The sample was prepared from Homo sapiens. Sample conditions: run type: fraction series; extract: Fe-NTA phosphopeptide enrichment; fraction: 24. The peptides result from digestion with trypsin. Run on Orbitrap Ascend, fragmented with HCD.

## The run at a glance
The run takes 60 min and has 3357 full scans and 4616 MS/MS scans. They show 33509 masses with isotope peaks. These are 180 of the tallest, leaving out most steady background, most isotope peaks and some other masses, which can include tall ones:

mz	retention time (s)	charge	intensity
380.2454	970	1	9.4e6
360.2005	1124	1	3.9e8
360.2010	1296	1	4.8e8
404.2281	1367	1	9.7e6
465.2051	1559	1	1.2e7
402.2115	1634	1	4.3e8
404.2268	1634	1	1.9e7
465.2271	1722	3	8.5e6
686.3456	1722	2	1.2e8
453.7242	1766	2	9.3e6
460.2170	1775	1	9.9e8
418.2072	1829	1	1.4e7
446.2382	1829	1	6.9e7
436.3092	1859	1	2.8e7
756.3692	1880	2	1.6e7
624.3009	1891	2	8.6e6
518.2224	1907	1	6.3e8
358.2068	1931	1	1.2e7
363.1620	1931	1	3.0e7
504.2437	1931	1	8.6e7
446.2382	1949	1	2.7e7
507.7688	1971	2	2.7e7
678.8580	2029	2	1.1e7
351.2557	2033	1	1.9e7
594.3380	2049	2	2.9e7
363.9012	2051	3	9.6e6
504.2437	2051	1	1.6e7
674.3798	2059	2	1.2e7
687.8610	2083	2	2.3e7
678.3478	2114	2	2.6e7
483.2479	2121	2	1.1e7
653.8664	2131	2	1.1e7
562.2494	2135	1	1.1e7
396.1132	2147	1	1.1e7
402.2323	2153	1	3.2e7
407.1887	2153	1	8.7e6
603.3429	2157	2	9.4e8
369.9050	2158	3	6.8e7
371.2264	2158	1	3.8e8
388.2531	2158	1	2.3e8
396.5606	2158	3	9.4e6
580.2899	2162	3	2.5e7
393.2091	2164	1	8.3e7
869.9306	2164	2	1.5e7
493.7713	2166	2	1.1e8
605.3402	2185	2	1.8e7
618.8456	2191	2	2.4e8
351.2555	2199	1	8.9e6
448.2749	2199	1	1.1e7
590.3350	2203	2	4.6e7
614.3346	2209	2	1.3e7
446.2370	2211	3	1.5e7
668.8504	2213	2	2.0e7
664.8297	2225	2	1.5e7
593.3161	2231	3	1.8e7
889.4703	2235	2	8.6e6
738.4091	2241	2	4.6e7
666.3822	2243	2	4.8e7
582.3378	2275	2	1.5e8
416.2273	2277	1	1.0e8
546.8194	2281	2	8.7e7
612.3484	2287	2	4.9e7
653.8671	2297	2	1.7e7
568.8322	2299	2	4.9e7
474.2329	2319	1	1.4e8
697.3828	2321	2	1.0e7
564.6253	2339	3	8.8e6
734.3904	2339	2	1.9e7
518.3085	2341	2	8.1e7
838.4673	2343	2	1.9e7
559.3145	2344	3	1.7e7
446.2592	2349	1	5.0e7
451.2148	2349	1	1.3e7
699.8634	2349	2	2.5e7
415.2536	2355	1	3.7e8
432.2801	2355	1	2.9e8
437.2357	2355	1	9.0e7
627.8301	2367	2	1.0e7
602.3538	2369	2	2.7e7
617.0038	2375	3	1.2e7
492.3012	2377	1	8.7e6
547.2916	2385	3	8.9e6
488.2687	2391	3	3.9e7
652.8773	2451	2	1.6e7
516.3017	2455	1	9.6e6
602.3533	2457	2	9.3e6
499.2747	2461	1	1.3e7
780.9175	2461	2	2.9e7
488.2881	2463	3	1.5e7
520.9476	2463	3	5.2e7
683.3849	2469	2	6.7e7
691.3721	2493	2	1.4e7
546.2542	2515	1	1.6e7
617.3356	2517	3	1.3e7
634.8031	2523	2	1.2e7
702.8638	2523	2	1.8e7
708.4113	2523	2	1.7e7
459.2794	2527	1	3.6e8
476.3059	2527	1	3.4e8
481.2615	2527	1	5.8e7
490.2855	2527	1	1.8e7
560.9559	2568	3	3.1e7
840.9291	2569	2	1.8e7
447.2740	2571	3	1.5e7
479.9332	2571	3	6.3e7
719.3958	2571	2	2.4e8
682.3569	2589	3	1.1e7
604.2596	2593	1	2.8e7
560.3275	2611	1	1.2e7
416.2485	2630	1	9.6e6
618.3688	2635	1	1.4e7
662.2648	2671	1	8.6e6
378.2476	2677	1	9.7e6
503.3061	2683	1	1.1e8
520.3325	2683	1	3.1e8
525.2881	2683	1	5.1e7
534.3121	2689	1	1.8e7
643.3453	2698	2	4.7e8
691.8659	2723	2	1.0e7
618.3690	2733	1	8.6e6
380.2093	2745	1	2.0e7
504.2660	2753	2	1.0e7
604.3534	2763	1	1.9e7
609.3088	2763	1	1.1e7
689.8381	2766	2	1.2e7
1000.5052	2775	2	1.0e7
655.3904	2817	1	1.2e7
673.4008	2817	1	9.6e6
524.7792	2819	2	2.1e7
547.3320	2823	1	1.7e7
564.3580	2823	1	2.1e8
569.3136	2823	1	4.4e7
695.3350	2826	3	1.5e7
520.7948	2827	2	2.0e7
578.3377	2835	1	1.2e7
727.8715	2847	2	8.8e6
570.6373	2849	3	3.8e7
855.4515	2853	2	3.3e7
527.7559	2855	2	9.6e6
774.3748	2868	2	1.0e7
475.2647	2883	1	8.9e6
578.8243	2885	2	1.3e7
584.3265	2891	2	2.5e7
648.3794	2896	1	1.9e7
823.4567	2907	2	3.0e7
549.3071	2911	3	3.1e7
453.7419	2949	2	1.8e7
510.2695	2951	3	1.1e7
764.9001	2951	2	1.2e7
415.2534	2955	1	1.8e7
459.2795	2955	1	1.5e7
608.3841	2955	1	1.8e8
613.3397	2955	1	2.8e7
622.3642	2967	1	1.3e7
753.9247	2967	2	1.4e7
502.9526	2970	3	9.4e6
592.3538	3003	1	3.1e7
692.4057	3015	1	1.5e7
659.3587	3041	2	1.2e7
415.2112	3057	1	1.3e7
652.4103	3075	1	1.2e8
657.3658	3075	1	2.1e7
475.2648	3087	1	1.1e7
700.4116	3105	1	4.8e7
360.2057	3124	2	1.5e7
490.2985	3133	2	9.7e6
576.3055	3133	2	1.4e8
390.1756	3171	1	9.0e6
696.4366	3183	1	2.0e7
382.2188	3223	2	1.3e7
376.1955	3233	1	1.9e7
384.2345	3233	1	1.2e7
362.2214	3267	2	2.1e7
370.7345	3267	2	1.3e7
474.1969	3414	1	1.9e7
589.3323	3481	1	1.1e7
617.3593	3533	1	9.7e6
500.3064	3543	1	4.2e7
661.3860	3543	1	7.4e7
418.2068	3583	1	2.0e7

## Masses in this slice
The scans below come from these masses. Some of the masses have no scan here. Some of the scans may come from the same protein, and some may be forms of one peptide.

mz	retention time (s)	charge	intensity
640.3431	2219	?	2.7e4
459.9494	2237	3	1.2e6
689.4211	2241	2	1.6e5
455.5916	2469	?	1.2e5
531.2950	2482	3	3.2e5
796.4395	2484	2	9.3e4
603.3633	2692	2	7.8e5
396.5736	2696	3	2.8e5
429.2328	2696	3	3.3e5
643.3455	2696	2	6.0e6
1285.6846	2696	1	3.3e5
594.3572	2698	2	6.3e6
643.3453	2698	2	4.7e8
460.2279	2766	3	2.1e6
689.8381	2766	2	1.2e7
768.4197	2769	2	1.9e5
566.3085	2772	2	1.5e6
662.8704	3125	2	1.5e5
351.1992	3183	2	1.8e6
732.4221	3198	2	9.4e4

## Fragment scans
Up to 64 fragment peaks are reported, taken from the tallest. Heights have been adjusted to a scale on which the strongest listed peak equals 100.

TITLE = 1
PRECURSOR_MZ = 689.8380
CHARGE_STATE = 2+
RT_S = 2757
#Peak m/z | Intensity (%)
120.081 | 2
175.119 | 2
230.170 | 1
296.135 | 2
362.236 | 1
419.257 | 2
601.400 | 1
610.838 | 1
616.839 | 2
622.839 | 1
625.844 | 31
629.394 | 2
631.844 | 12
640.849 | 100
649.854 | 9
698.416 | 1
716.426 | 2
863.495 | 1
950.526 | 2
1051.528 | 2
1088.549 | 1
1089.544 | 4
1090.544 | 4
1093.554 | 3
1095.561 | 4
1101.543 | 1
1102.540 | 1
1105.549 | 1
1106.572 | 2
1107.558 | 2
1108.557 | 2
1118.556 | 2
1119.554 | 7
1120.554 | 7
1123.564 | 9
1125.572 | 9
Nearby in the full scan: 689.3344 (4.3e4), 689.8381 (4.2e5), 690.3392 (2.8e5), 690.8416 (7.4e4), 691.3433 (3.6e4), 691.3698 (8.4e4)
Proposed peptides: {"(+304.21)-GGPISFSS(+79.97)SR": 0.50, "(+304.21)-GGPISFSSS(+79.97)R": 0.45}
Source protein: Myosin-10 (MYH10, P35580)
Peaks accounted for, assuming the first: precursor-H3PO4^2 = 640.85, b7 = 950.53, b4 = 629.39, b5 = 716.43, imm. F = 120.08, y1 = 175.12, b9-H3PO4 = 1106.57, b2 = 419.26, b6 = 863.50, b5-H2O = 698.42, b1 = 362.24, a4 = 601.40

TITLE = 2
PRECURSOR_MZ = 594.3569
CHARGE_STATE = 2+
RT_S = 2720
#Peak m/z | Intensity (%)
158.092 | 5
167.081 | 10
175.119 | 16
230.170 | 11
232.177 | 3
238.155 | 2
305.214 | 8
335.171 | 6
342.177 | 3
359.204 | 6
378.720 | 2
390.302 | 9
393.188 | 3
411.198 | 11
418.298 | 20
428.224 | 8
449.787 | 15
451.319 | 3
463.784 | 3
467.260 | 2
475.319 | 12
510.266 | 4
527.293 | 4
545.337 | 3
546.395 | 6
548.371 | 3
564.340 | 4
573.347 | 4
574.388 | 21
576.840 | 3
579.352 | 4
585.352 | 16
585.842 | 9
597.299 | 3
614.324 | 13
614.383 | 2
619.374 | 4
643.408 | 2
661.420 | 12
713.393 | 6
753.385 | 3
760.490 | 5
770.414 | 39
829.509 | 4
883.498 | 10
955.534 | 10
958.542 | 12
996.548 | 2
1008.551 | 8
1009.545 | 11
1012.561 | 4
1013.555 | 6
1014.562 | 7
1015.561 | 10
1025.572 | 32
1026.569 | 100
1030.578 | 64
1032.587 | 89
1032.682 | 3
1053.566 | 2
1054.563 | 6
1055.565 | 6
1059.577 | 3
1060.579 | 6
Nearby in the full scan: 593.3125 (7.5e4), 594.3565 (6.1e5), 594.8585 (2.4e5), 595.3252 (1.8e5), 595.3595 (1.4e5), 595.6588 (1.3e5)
Proposed peptides: {"(+304.21)-LGVSVS(-18.01)PSR": 0.90}
Source protein: Zinc finger CCCH domain-containing protein 18 (ZC3H18, Q86VM9)
Peaks accounted for: y8 = 770.41, b3 = 574.39, b1 = 418.30, y1 = 175.12, precursor-H2O^2 = 585.35, y6 = 614.32, b2 = 475.32, b4 = 661.42, y4-NH3 = 411.20, precursor-NH3^2 = 585.84, a1 = 390.30, intact tag = 305.21, y4 = 428.22, y7 = 713.39, y3 = 359.20, a3 = 546.40, y1-NH3 = 158.09, b5 = 760.49, b6 = 829.51, y5 = 527.29, y5-NH3 = 510.27, y3-NH3 = 342.18, y8-NH3 = 753.39, y6-NH3 = 597.30, b4-H2O = 643.41

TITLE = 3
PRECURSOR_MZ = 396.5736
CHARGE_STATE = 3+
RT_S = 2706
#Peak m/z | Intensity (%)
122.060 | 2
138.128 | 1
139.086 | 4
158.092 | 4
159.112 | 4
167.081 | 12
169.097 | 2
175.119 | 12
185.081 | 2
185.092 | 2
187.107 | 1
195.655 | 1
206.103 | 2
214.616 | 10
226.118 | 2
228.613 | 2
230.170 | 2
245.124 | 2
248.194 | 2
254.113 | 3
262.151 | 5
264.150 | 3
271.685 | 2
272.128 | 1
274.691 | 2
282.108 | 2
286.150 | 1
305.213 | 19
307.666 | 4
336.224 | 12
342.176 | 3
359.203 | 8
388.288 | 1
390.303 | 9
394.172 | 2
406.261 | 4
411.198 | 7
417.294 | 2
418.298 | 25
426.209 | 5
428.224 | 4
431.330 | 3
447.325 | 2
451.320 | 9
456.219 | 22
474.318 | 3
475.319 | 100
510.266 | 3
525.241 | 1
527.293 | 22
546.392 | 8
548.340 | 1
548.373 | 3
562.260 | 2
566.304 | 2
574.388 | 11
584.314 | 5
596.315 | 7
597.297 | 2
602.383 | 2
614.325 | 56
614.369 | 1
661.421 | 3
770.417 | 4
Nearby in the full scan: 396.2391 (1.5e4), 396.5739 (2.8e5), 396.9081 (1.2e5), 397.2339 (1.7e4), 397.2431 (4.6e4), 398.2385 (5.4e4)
The same neutral mass as scan 2, at another charge and at about the same time. Recurring here: scan 2's b3, b4, y1, y3, y4, y5, y6 and y8.
Proposed peptides: {"(+304.21)-LGVSVS(-18.01)PSR": 0.90}
Source protein: Zinc finger CCCH domain-containing protein 18 (ZC3H18, Q86VM9)
Peaks accounted for: b2 = 475.32, y6 = 614.33, b1 = 418.30, y5 = 527.29, intact tag = 305.21, y1 = 175.12, int S(-18.01)P = 167.08, b3 = 574.39, y4^2 = 214.62, a1 = 390.30, y3 = 359.20, a3 = 546.39, y6-H2O = 596.32, y4-NH3 = 411.20, y2 = 262.15, y6^2 = 307.67, y1-NH3 = 158.09, int VS-CO = 159.11, int S(-18.01)P-CO = 139.09, y4 = 428.22, y8 = 770.42, y5^2 = 264.15, y5-NH3 = 510.27, int S(-18.01)PS = 254.11, y3-NH3 = 342.18, b4 = 661.42, y2-NH3 = 245.12, y6-NH3 = 597.30, y4-NH3^2 = 206.10, a2 = 447.33, int PS = 185.09, int VS(-18.01) = 169.10, int VS = 187.11

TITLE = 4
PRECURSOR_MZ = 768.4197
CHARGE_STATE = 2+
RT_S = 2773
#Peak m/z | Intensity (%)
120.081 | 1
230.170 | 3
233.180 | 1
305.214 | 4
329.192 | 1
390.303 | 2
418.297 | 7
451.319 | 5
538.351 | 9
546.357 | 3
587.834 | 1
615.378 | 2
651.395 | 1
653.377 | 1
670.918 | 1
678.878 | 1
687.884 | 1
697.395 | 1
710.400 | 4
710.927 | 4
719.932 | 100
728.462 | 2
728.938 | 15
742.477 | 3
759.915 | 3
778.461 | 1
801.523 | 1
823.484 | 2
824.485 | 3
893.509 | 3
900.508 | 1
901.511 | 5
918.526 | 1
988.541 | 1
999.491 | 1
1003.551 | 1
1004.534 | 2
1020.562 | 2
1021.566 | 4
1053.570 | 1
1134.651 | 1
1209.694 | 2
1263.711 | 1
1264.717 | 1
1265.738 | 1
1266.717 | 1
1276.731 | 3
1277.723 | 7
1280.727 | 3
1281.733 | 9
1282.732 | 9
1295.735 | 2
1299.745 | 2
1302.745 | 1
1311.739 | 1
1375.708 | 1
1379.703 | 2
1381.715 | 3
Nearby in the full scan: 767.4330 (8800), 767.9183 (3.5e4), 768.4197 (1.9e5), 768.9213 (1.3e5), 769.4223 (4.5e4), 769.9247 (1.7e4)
Proposed peptides: {"(+304.21)-IQS(+79.97)LGDSK(+304.21)": 0.99}
Source protein: Alanine--tRNA ligase, cytoplasmic (AARS1, P49588)
Peaks accounted for: y2 = 538.35, b1 = 418.30, y1 = 451.32, intact tag = 305.21, y4 = 710.40, b2 = 546.36, a1 = 390.30, b3-H3PO4 = 615.38, b4-H3PO4 = 728.46, y5 = 823.48, y7-H3PO4 = 1020.56, b6-H3PO4 = 900.51, y3 = 653.38

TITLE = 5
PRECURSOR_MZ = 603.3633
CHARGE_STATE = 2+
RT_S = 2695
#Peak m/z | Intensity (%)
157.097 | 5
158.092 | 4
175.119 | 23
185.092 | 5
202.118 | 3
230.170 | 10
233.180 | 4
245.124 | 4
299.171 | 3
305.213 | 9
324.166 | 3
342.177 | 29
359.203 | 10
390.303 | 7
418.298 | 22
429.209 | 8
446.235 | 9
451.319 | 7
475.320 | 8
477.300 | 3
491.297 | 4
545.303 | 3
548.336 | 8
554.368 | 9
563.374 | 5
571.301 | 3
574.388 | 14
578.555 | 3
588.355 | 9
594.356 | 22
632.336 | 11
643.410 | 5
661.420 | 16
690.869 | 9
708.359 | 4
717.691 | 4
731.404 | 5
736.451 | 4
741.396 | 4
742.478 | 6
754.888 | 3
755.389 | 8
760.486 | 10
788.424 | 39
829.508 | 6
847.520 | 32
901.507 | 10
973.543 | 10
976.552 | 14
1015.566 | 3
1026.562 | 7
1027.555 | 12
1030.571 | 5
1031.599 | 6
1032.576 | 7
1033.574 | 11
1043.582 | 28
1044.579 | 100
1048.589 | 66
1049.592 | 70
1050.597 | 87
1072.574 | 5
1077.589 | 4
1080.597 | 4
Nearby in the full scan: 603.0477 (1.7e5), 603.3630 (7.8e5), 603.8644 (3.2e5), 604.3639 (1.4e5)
Relative to scan 2, this peptide measures about 18.01 Da heavier. Recurring here: that scan's b1, b2, b3, b4, b5, y1 and y3. Shifted by that mass: that scan's b6 to 847.52, y4 to 446.24, y5 to 545.30, y6 to 632.34, y7 to 731.40.
Proposed peptides: {"(+304.21)-LGVSVSPSR": 0.99}
Source protein: Zinc finger CCCH domain-containing protein 18 (ZC3H18, Q86VM9)
Peaks accounted for: y8 = 788.42, b6 = 847.52, y3-NH3 = 342.18, y1 = 175.12, b1 = 418.30, precursor-H2O^2 = 594.36, b4 = 661.42, b3 = 574.39, y6 = 632.34, y3 = 359.20, b5 = 760.49, intact tag = 305.21, y4 = 446.24, b2 = 475.32, y4-NH3 = 429.21, a1 = 390.30, b6-H2O = 829.51, b5-H2O = 742.48, b8 = 1031.60, b4-H2O = 643.41, y7 = 731.40, y1-NH3 = 158.09, y2-NH3 = 245.12, y5 = 545.30

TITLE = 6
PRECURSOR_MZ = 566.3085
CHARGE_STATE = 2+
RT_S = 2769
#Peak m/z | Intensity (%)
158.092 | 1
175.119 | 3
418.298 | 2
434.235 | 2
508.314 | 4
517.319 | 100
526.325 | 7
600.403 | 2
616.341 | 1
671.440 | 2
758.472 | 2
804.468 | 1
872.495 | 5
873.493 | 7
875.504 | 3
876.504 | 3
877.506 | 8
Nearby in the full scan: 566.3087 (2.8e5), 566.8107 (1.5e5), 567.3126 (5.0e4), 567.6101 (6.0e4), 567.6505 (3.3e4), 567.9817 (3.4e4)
Proposed peptides: {"(+304.21)-LLS(+79.97)ASTR": 0.45}
Source protein: Cytospin-B (SPECC1, Q5M775), if the peptide is right
Peaks accounted for: precursor-H3PO4^2 = 517.32, y1 = 175.12, b5-H3PO4 = 758.47, y4 = 434.24, b1 = 418.30, b3-H3PO4 = 600.40, b4-H3PO4 = 671.44, y1-NH3 = 158.09, y6-H3PO4 = 616.34

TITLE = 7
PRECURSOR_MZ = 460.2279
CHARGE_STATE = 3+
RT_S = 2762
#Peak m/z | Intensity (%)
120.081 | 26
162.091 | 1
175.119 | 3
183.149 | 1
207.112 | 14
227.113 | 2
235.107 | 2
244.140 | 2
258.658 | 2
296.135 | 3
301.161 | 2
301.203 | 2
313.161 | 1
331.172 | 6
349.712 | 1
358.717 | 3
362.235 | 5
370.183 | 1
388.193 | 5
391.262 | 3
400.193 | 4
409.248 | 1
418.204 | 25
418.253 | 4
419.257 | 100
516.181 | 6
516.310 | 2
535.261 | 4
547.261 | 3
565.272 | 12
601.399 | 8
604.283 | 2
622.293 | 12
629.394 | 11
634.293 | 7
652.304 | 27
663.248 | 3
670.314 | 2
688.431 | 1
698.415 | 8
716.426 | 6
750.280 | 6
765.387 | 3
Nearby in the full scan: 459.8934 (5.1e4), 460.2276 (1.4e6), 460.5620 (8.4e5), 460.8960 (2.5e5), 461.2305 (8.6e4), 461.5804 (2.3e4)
Proposed peptides: {"(+304.21)-GGPISFSSS(+79.97)R": 0.80, "(+304.21)-GGPISFSS(+79.97)SR": 0.15}
Source protein: Myosin-10 (MYH10, P35580)
Peaks accounted for, assuming the first: b2 = 419.26, y6-H3PO4 = 652.30, imm. F = 120.08, y4-H3PO4 = 418.20, int SF-CO = 207.11, y5-H3PO4 = 565.27, b4 = 629.39, a4 = 601.40, b5-H2O = 698.42, y6 = 750.28, y3-H3PO4 = 331.17, y4 = 516.18, b5 = 716.43, b1 = 362.24, y1 = 175.12, a2 = 391.26, y7-H3PO4 = 765.39, y5 = 663.25, int SF = 235.11, y2-H3PO4 = 244.14, b3 = 516.31, a5 = 688.43

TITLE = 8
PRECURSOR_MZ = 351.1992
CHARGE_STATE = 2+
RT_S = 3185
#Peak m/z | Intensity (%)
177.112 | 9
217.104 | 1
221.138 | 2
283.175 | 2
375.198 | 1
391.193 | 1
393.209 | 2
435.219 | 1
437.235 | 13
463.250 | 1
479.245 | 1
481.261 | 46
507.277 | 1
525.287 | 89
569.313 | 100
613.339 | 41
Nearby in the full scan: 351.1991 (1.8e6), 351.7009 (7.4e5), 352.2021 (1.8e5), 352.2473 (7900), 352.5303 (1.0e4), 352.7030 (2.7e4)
Proposed peptides: unassigned

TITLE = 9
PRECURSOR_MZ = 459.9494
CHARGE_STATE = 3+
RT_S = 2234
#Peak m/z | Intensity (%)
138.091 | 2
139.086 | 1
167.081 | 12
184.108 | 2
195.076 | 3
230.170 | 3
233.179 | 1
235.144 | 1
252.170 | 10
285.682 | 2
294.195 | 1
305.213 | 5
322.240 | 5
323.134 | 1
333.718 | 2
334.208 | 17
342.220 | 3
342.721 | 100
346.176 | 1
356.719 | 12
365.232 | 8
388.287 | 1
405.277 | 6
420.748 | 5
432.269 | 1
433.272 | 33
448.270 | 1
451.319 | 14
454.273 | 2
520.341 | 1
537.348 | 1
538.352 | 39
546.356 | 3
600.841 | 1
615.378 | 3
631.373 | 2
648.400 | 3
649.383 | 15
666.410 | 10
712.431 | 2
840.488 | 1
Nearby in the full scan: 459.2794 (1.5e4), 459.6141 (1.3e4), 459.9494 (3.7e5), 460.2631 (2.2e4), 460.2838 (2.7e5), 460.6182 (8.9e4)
Proposed peptides: {"(+304.21)-QLS(-18.01)PQSK(+304.21)": 0.90}
Source protein: Zinc finger CCCH domain-containing protein 18 (ZC3H18, Q86VM9)
Peaks accounted for: y2 = 538.35, b1 = 433.27, y3-NH3 = 649.38, y1 = 451.32, y3 = 666.41, a1 = 405.28, intact tag = 305.21, b3 = 615.38, b2 = 546.36, y3-H2O = 648.40, precursor-NH3^3 = 454.27, b4 = 712.43, y2-H2O = 520.34, b5 = 840.49

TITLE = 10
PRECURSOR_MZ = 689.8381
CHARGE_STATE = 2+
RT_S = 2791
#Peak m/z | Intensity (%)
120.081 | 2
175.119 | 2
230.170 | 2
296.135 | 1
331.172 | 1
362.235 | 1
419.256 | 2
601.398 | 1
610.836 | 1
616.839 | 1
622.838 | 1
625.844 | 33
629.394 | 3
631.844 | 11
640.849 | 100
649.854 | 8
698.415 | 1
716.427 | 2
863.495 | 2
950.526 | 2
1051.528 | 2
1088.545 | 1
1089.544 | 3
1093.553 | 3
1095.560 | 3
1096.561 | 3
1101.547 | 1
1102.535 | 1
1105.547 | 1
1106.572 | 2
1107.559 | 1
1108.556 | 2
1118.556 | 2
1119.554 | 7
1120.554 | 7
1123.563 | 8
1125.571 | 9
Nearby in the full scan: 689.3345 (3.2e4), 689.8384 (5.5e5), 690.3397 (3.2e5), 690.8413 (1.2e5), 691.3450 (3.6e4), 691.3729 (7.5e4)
Proposed peptides: {"(+304.21)-GGPISFSS(+79.97)SR": 0.50, "(+304.21)-GGPISFSSS(+79.97)R": 0.45}
Source protein: Myosin-10 (MYH10, P35580)
Peaks accounted for, assuming the first: precursor-H3PO4^2 = 640.85, b4 = 629.39, b7 = 950.53, y1 = 175.12, b5 = 716.43, imm. F = 120.08, b2 = 419.26, b9-H3PO4 = 1106.57, b6 = 863.50, b5-H2O = 698.42, b1 = 362.24, y3-H3PO4 = 331.17, a4 = 601.40

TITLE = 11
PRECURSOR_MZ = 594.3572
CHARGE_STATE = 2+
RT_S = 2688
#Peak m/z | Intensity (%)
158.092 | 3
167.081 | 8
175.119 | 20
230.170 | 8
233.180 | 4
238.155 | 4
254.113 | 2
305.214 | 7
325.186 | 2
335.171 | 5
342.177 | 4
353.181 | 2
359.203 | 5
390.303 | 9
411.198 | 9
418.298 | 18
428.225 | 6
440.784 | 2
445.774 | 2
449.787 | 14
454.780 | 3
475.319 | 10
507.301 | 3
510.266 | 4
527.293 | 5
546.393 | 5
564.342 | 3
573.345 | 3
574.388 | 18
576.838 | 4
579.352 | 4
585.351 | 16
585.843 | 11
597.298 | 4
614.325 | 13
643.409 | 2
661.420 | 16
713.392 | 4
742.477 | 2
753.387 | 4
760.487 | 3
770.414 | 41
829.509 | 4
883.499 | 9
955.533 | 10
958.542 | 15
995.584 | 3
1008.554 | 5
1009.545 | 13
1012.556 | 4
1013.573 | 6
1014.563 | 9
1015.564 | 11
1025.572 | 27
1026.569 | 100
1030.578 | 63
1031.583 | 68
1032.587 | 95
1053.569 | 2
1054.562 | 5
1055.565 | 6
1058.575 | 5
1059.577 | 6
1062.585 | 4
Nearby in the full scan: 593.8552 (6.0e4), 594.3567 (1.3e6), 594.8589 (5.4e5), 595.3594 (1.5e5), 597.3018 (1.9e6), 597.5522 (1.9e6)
Same precursor as scan 2. Shared peaks include scan 2's b6, y1, y3, y4, y5, y6, y7 and y8.
Proposed peptides: {"(+304.21)-LGVSVS(-18.01)PSR": 0.90}
Source protein: Zinc finger CCCH domain-containing protein 18 (ZC3H18, Q86VM9)
Peaks accounted for: y8 = 770.41, y1 = 175.12, b1 = 418.30, b3 = 574.39, b4 = 661.42, precursor-H2O^2 = 585.35, y6 = 614.33, precursor-NH3^2 = 585.84, b2 = 475.32, y4-NH3 = 411.20, a1 = 390.30, intact tag = 305.21, y4 = 428.23, y3 = 359.20, y5 = 527.29, a3 = 546.39, y6-NH3 = 597.30, y7 = 713.39, y5-NH3 = 510.27, b6 = 829.51, y8-NH3 = 753.39, y3-NH3 = 342.18, y1-NH3 = 158.09, b5 = 760.49, b8-H2O = 995.58, int S(-18.01)PS = 254.11, b5-H2O = 742.48, int SVS(-18.01)P = 353.18, b4-H2O = 643.41

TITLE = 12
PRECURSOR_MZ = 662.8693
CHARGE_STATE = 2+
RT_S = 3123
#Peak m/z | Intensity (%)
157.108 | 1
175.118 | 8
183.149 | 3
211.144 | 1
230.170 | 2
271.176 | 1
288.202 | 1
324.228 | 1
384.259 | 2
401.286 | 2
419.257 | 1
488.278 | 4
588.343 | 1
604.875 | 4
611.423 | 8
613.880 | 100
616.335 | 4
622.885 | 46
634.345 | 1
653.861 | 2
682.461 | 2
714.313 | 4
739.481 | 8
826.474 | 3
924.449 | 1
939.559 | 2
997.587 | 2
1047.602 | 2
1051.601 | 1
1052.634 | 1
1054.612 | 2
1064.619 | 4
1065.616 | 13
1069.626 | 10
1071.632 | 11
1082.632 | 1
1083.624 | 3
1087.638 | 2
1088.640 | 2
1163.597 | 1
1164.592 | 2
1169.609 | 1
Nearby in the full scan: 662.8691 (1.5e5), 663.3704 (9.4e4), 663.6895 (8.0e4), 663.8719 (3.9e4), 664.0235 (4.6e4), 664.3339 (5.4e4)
Proposed peptides: {"(+304.21)-GGS(+79.97)GAPILLR": 0.99}
Source protein: Persulfide dioxygenase ETHE1, mitochondrial (ETHE1, O95571)
Peaks accounted for: precursor-H3PO4^2 = 613.88, y5 = 611.42, y7 = 739.48, y1 = 175.12, b5 = 714.31, b5-H3PO4 = 616.34, b3-H3PO4 = 488.28, b7-H3PO4 = 826.47, int PI-CO = 183.15, precursor-H2O^2 = 653.86, y6 = 682.46, b8-H3PO4 = 939.56, y3 = 401.29, y3-NH3 = 384.26, int PIL = 324.23, y2 = 288.20, b7 = 924.45, b9-H3PO4 = 1052.63, int PI = 211.14, y2-NH3 = 271.18, b2 = 419.26, y1-H2O = 157.11

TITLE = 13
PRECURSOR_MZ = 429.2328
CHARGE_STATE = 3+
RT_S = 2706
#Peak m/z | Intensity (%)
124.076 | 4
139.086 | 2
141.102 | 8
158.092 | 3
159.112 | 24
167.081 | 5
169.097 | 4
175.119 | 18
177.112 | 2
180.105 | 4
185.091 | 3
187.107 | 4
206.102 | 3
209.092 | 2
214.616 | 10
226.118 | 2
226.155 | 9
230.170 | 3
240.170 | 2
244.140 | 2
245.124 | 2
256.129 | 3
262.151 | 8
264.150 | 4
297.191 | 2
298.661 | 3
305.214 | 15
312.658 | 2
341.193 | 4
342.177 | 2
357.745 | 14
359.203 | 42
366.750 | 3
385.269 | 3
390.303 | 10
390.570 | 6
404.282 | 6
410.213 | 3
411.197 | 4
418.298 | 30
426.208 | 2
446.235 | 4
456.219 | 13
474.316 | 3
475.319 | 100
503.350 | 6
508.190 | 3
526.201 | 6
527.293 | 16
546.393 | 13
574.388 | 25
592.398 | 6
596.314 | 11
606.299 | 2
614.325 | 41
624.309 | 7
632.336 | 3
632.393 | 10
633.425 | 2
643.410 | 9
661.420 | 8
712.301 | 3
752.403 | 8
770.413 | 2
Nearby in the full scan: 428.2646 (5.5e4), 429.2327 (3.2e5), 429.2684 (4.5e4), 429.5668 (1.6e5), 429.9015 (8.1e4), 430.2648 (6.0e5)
Against scan 5, this peptide measures about 79.96 Da heavier. Recurring here: scan 5's b1, b2, b3, b4, y1 and y3. Moved by the same mass: scan 5's y4 to 526.20, y6 to 712.30.
Proposed peptides: {"(+304.21)-LGVSVS(+79.97)PSR": 0.99}
Source protein: Zinc finger CCCH domain-containing protein 18 (ZC3H18, Q86VM9)
Peaks accounted for: b2 = 475.32, y3 = 359.20, y6-H3PO4 = 614.33, b1 = 418.30, b3 = 574.39, int VS-CO = 159.11, y1 = 175.12, y5-H3PO4 = 527.29, intact tag = 305.21, a3 = 546.39, y4-H3PO4^2 = 214.62, a1 = 390.30, b4-H2O = 643.41, b4 = 661.42, y2 = 262.15, y4 = 526.20, int PS-H2O = 167.08, y5-H3PO4^2 = 264.15, int VS = 187.11, y3-H2O = 341.19, int VS-H2O = 169.10, y3^2 = 180.11, y1-NH3 = 158.09, y4-H2O = 508.19, y6 = 712.30, int PS = 185.09, y3-NH3 = 342.18, y2-NH3 = 245.12, a4 = 633.43, y8-H3PO4 = 770.41, y2-H2O = 244.14

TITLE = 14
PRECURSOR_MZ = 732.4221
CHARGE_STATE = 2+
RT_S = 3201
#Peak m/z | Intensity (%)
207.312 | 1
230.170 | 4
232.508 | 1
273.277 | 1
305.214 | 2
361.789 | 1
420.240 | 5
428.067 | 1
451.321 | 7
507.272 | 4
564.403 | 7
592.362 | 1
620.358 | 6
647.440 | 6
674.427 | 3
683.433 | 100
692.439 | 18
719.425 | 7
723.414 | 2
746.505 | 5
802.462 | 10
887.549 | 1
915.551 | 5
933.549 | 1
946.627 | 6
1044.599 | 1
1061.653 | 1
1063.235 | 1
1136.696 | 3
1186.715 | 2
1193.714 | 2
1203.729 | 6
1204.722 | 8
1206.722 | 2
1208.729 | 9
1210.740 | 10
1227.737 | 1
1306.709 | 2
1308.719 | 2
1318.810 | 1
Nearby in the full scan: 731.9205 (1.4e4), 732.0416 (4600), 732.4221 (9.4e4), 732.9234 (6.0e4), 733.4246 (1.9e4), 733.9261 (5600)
Proposed peptides: {"(+304.21)-DSLVT(+79.97)LK(+304.21)": 0.90}
Source protein: Intersectin-1 (ITSN1, Q15811)
Peaks accounted for: precursor-H3PO4^2 = 683.43, b5-H3PO4 = 802.46, y1 = 451.32, y2 = 564.40, b4 = 719.43, b3 = 620.36, y3-H3PO4 = 647.44, y6-H3PO4 = 946.63, b1 = 420.24, b6-H3PO4 = 915.55, y4-H3PO4 = 746.51, b2 = 507.27, intact tag = 305.21, precursor-H2O^2 = 723.41, y6 = 1044.60, a3 = 592.36

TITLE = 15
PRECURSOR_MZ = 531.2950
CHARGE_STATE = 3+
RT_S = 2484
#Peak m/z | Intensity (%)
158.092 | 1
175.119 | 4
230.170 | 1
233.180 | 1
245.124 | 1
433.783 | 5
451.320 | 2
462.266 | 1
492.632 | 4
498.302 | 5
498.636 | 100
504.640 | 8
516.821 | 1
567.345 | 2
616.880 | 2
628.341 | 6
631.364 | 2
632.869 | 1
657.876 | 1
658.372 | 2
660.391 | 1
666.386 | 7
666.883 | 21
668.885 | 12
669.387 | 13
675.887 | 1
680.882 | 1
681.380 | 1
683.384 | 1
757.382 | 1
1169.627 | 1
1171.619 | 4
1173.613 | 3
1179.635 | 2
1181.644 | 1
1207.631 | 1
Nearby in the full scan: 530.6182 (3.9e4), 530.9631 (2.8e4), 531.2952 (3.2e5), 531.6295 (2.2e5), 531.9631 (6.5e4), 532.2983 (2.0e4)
Proposed peptides: {"(+304.21)-K(+304.21)EPS(+79.97)TVSR": 0.99}
Source protein: Microtubule-associated protein 2 (MAP2, P11137)
Peaks accounted for: precursor-H3PO4^3 = 498.64, y6-H3PO4 = 628.34, b2^2 = 433.78, y1 = 175.12, b6-H3PO4^2 = 616.88, b5-H3PO4^2 = 567.35, y4 = 462.27, y2-NH3 = 245.12, b7-H3PO4^2 = 660.39, b4-H3PO4^2 = 516.82, y1-NH3 = 158.09, y7-H3PO4 = 757.38

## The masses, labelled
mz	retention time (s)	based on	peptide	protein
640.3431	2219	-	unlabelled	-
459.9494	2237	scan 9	(+304.21)-QLS(-18.01)PQSK(+304.21)	ZC3H18
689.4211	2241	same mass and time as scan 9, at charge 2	(+304.21)-QLS(-18.01)PQSK(+304.21)	ZC3H18
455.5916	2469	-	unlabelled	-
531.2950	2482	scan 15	(+304.21)-K(+304.21)EPS(+79.97)TVSR	MAP2
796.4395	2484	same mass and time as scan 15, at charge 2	(+304.21)-K(+304.21)EPS(+79.97)TVSR	MAP2
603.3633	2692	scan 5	(+304.21)-LGVSVSPSR	ZC3H18
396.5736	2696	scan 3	(+304.21)-LGVSVS(-18.01)PSR	ZC3H18
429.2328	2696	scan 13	(+304.21)-LGVSVS(+79.97)PSR	ZC3H18
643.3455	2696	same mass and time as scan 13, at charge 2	(+304.21)-LGVSVS(+79.97)PSR	ZC3H18
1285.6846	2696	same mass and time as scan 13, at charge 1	(+304.21)-LGVSVS(+79.97)PSR	ZC3H18
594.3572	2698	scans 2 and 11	(+304.21)-LGVSVS(-18.01)PSR	ZC3H18
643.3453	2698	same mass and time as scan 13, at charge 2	(+304.21)-LGVSVS(+79.97)PSR	ZC3H18
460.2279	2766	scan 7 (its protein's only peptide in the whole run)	(+304.21)-GGPISFSSS(+79.97)R (site uncertain)	MYH10 (rests on one peptide)
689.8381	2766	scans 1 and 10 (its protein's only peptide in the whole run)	(+304.21)-GGPISFSS(+79.97)SR (site uncertain)	MYH10 (rests on one peptide)
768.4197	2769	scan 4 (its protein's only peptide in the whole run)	(+304.21)-IQS(+79.97)LGDSK(+304.21)	AARS1 (rests on one peptide)
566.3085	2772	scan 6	(+304.21)-LLS(+79.97)ASTR (only a guess)	SPECC1, if the peptide is right
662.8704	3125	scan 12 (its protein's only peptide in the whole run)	(+304.21)-GGS(+79.97)GAPILLR	ETHE1 (rests on one peptide)
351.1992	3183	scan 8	unlabelled	-
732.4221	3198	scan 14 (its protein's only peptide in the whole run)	(+304.21)-DSLVT(+79.97)LK(+304.21)	ITSN1 (rests on one peptide)

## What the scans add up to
- Scans 2, 3, 5, 9, 11 and 13: 2 peptides of Zinc finger CCCH domain-containing protein 18 (ZC3H18, Q86VM9). These scans cover residues 529-537 and 891-897 of its 953 residues.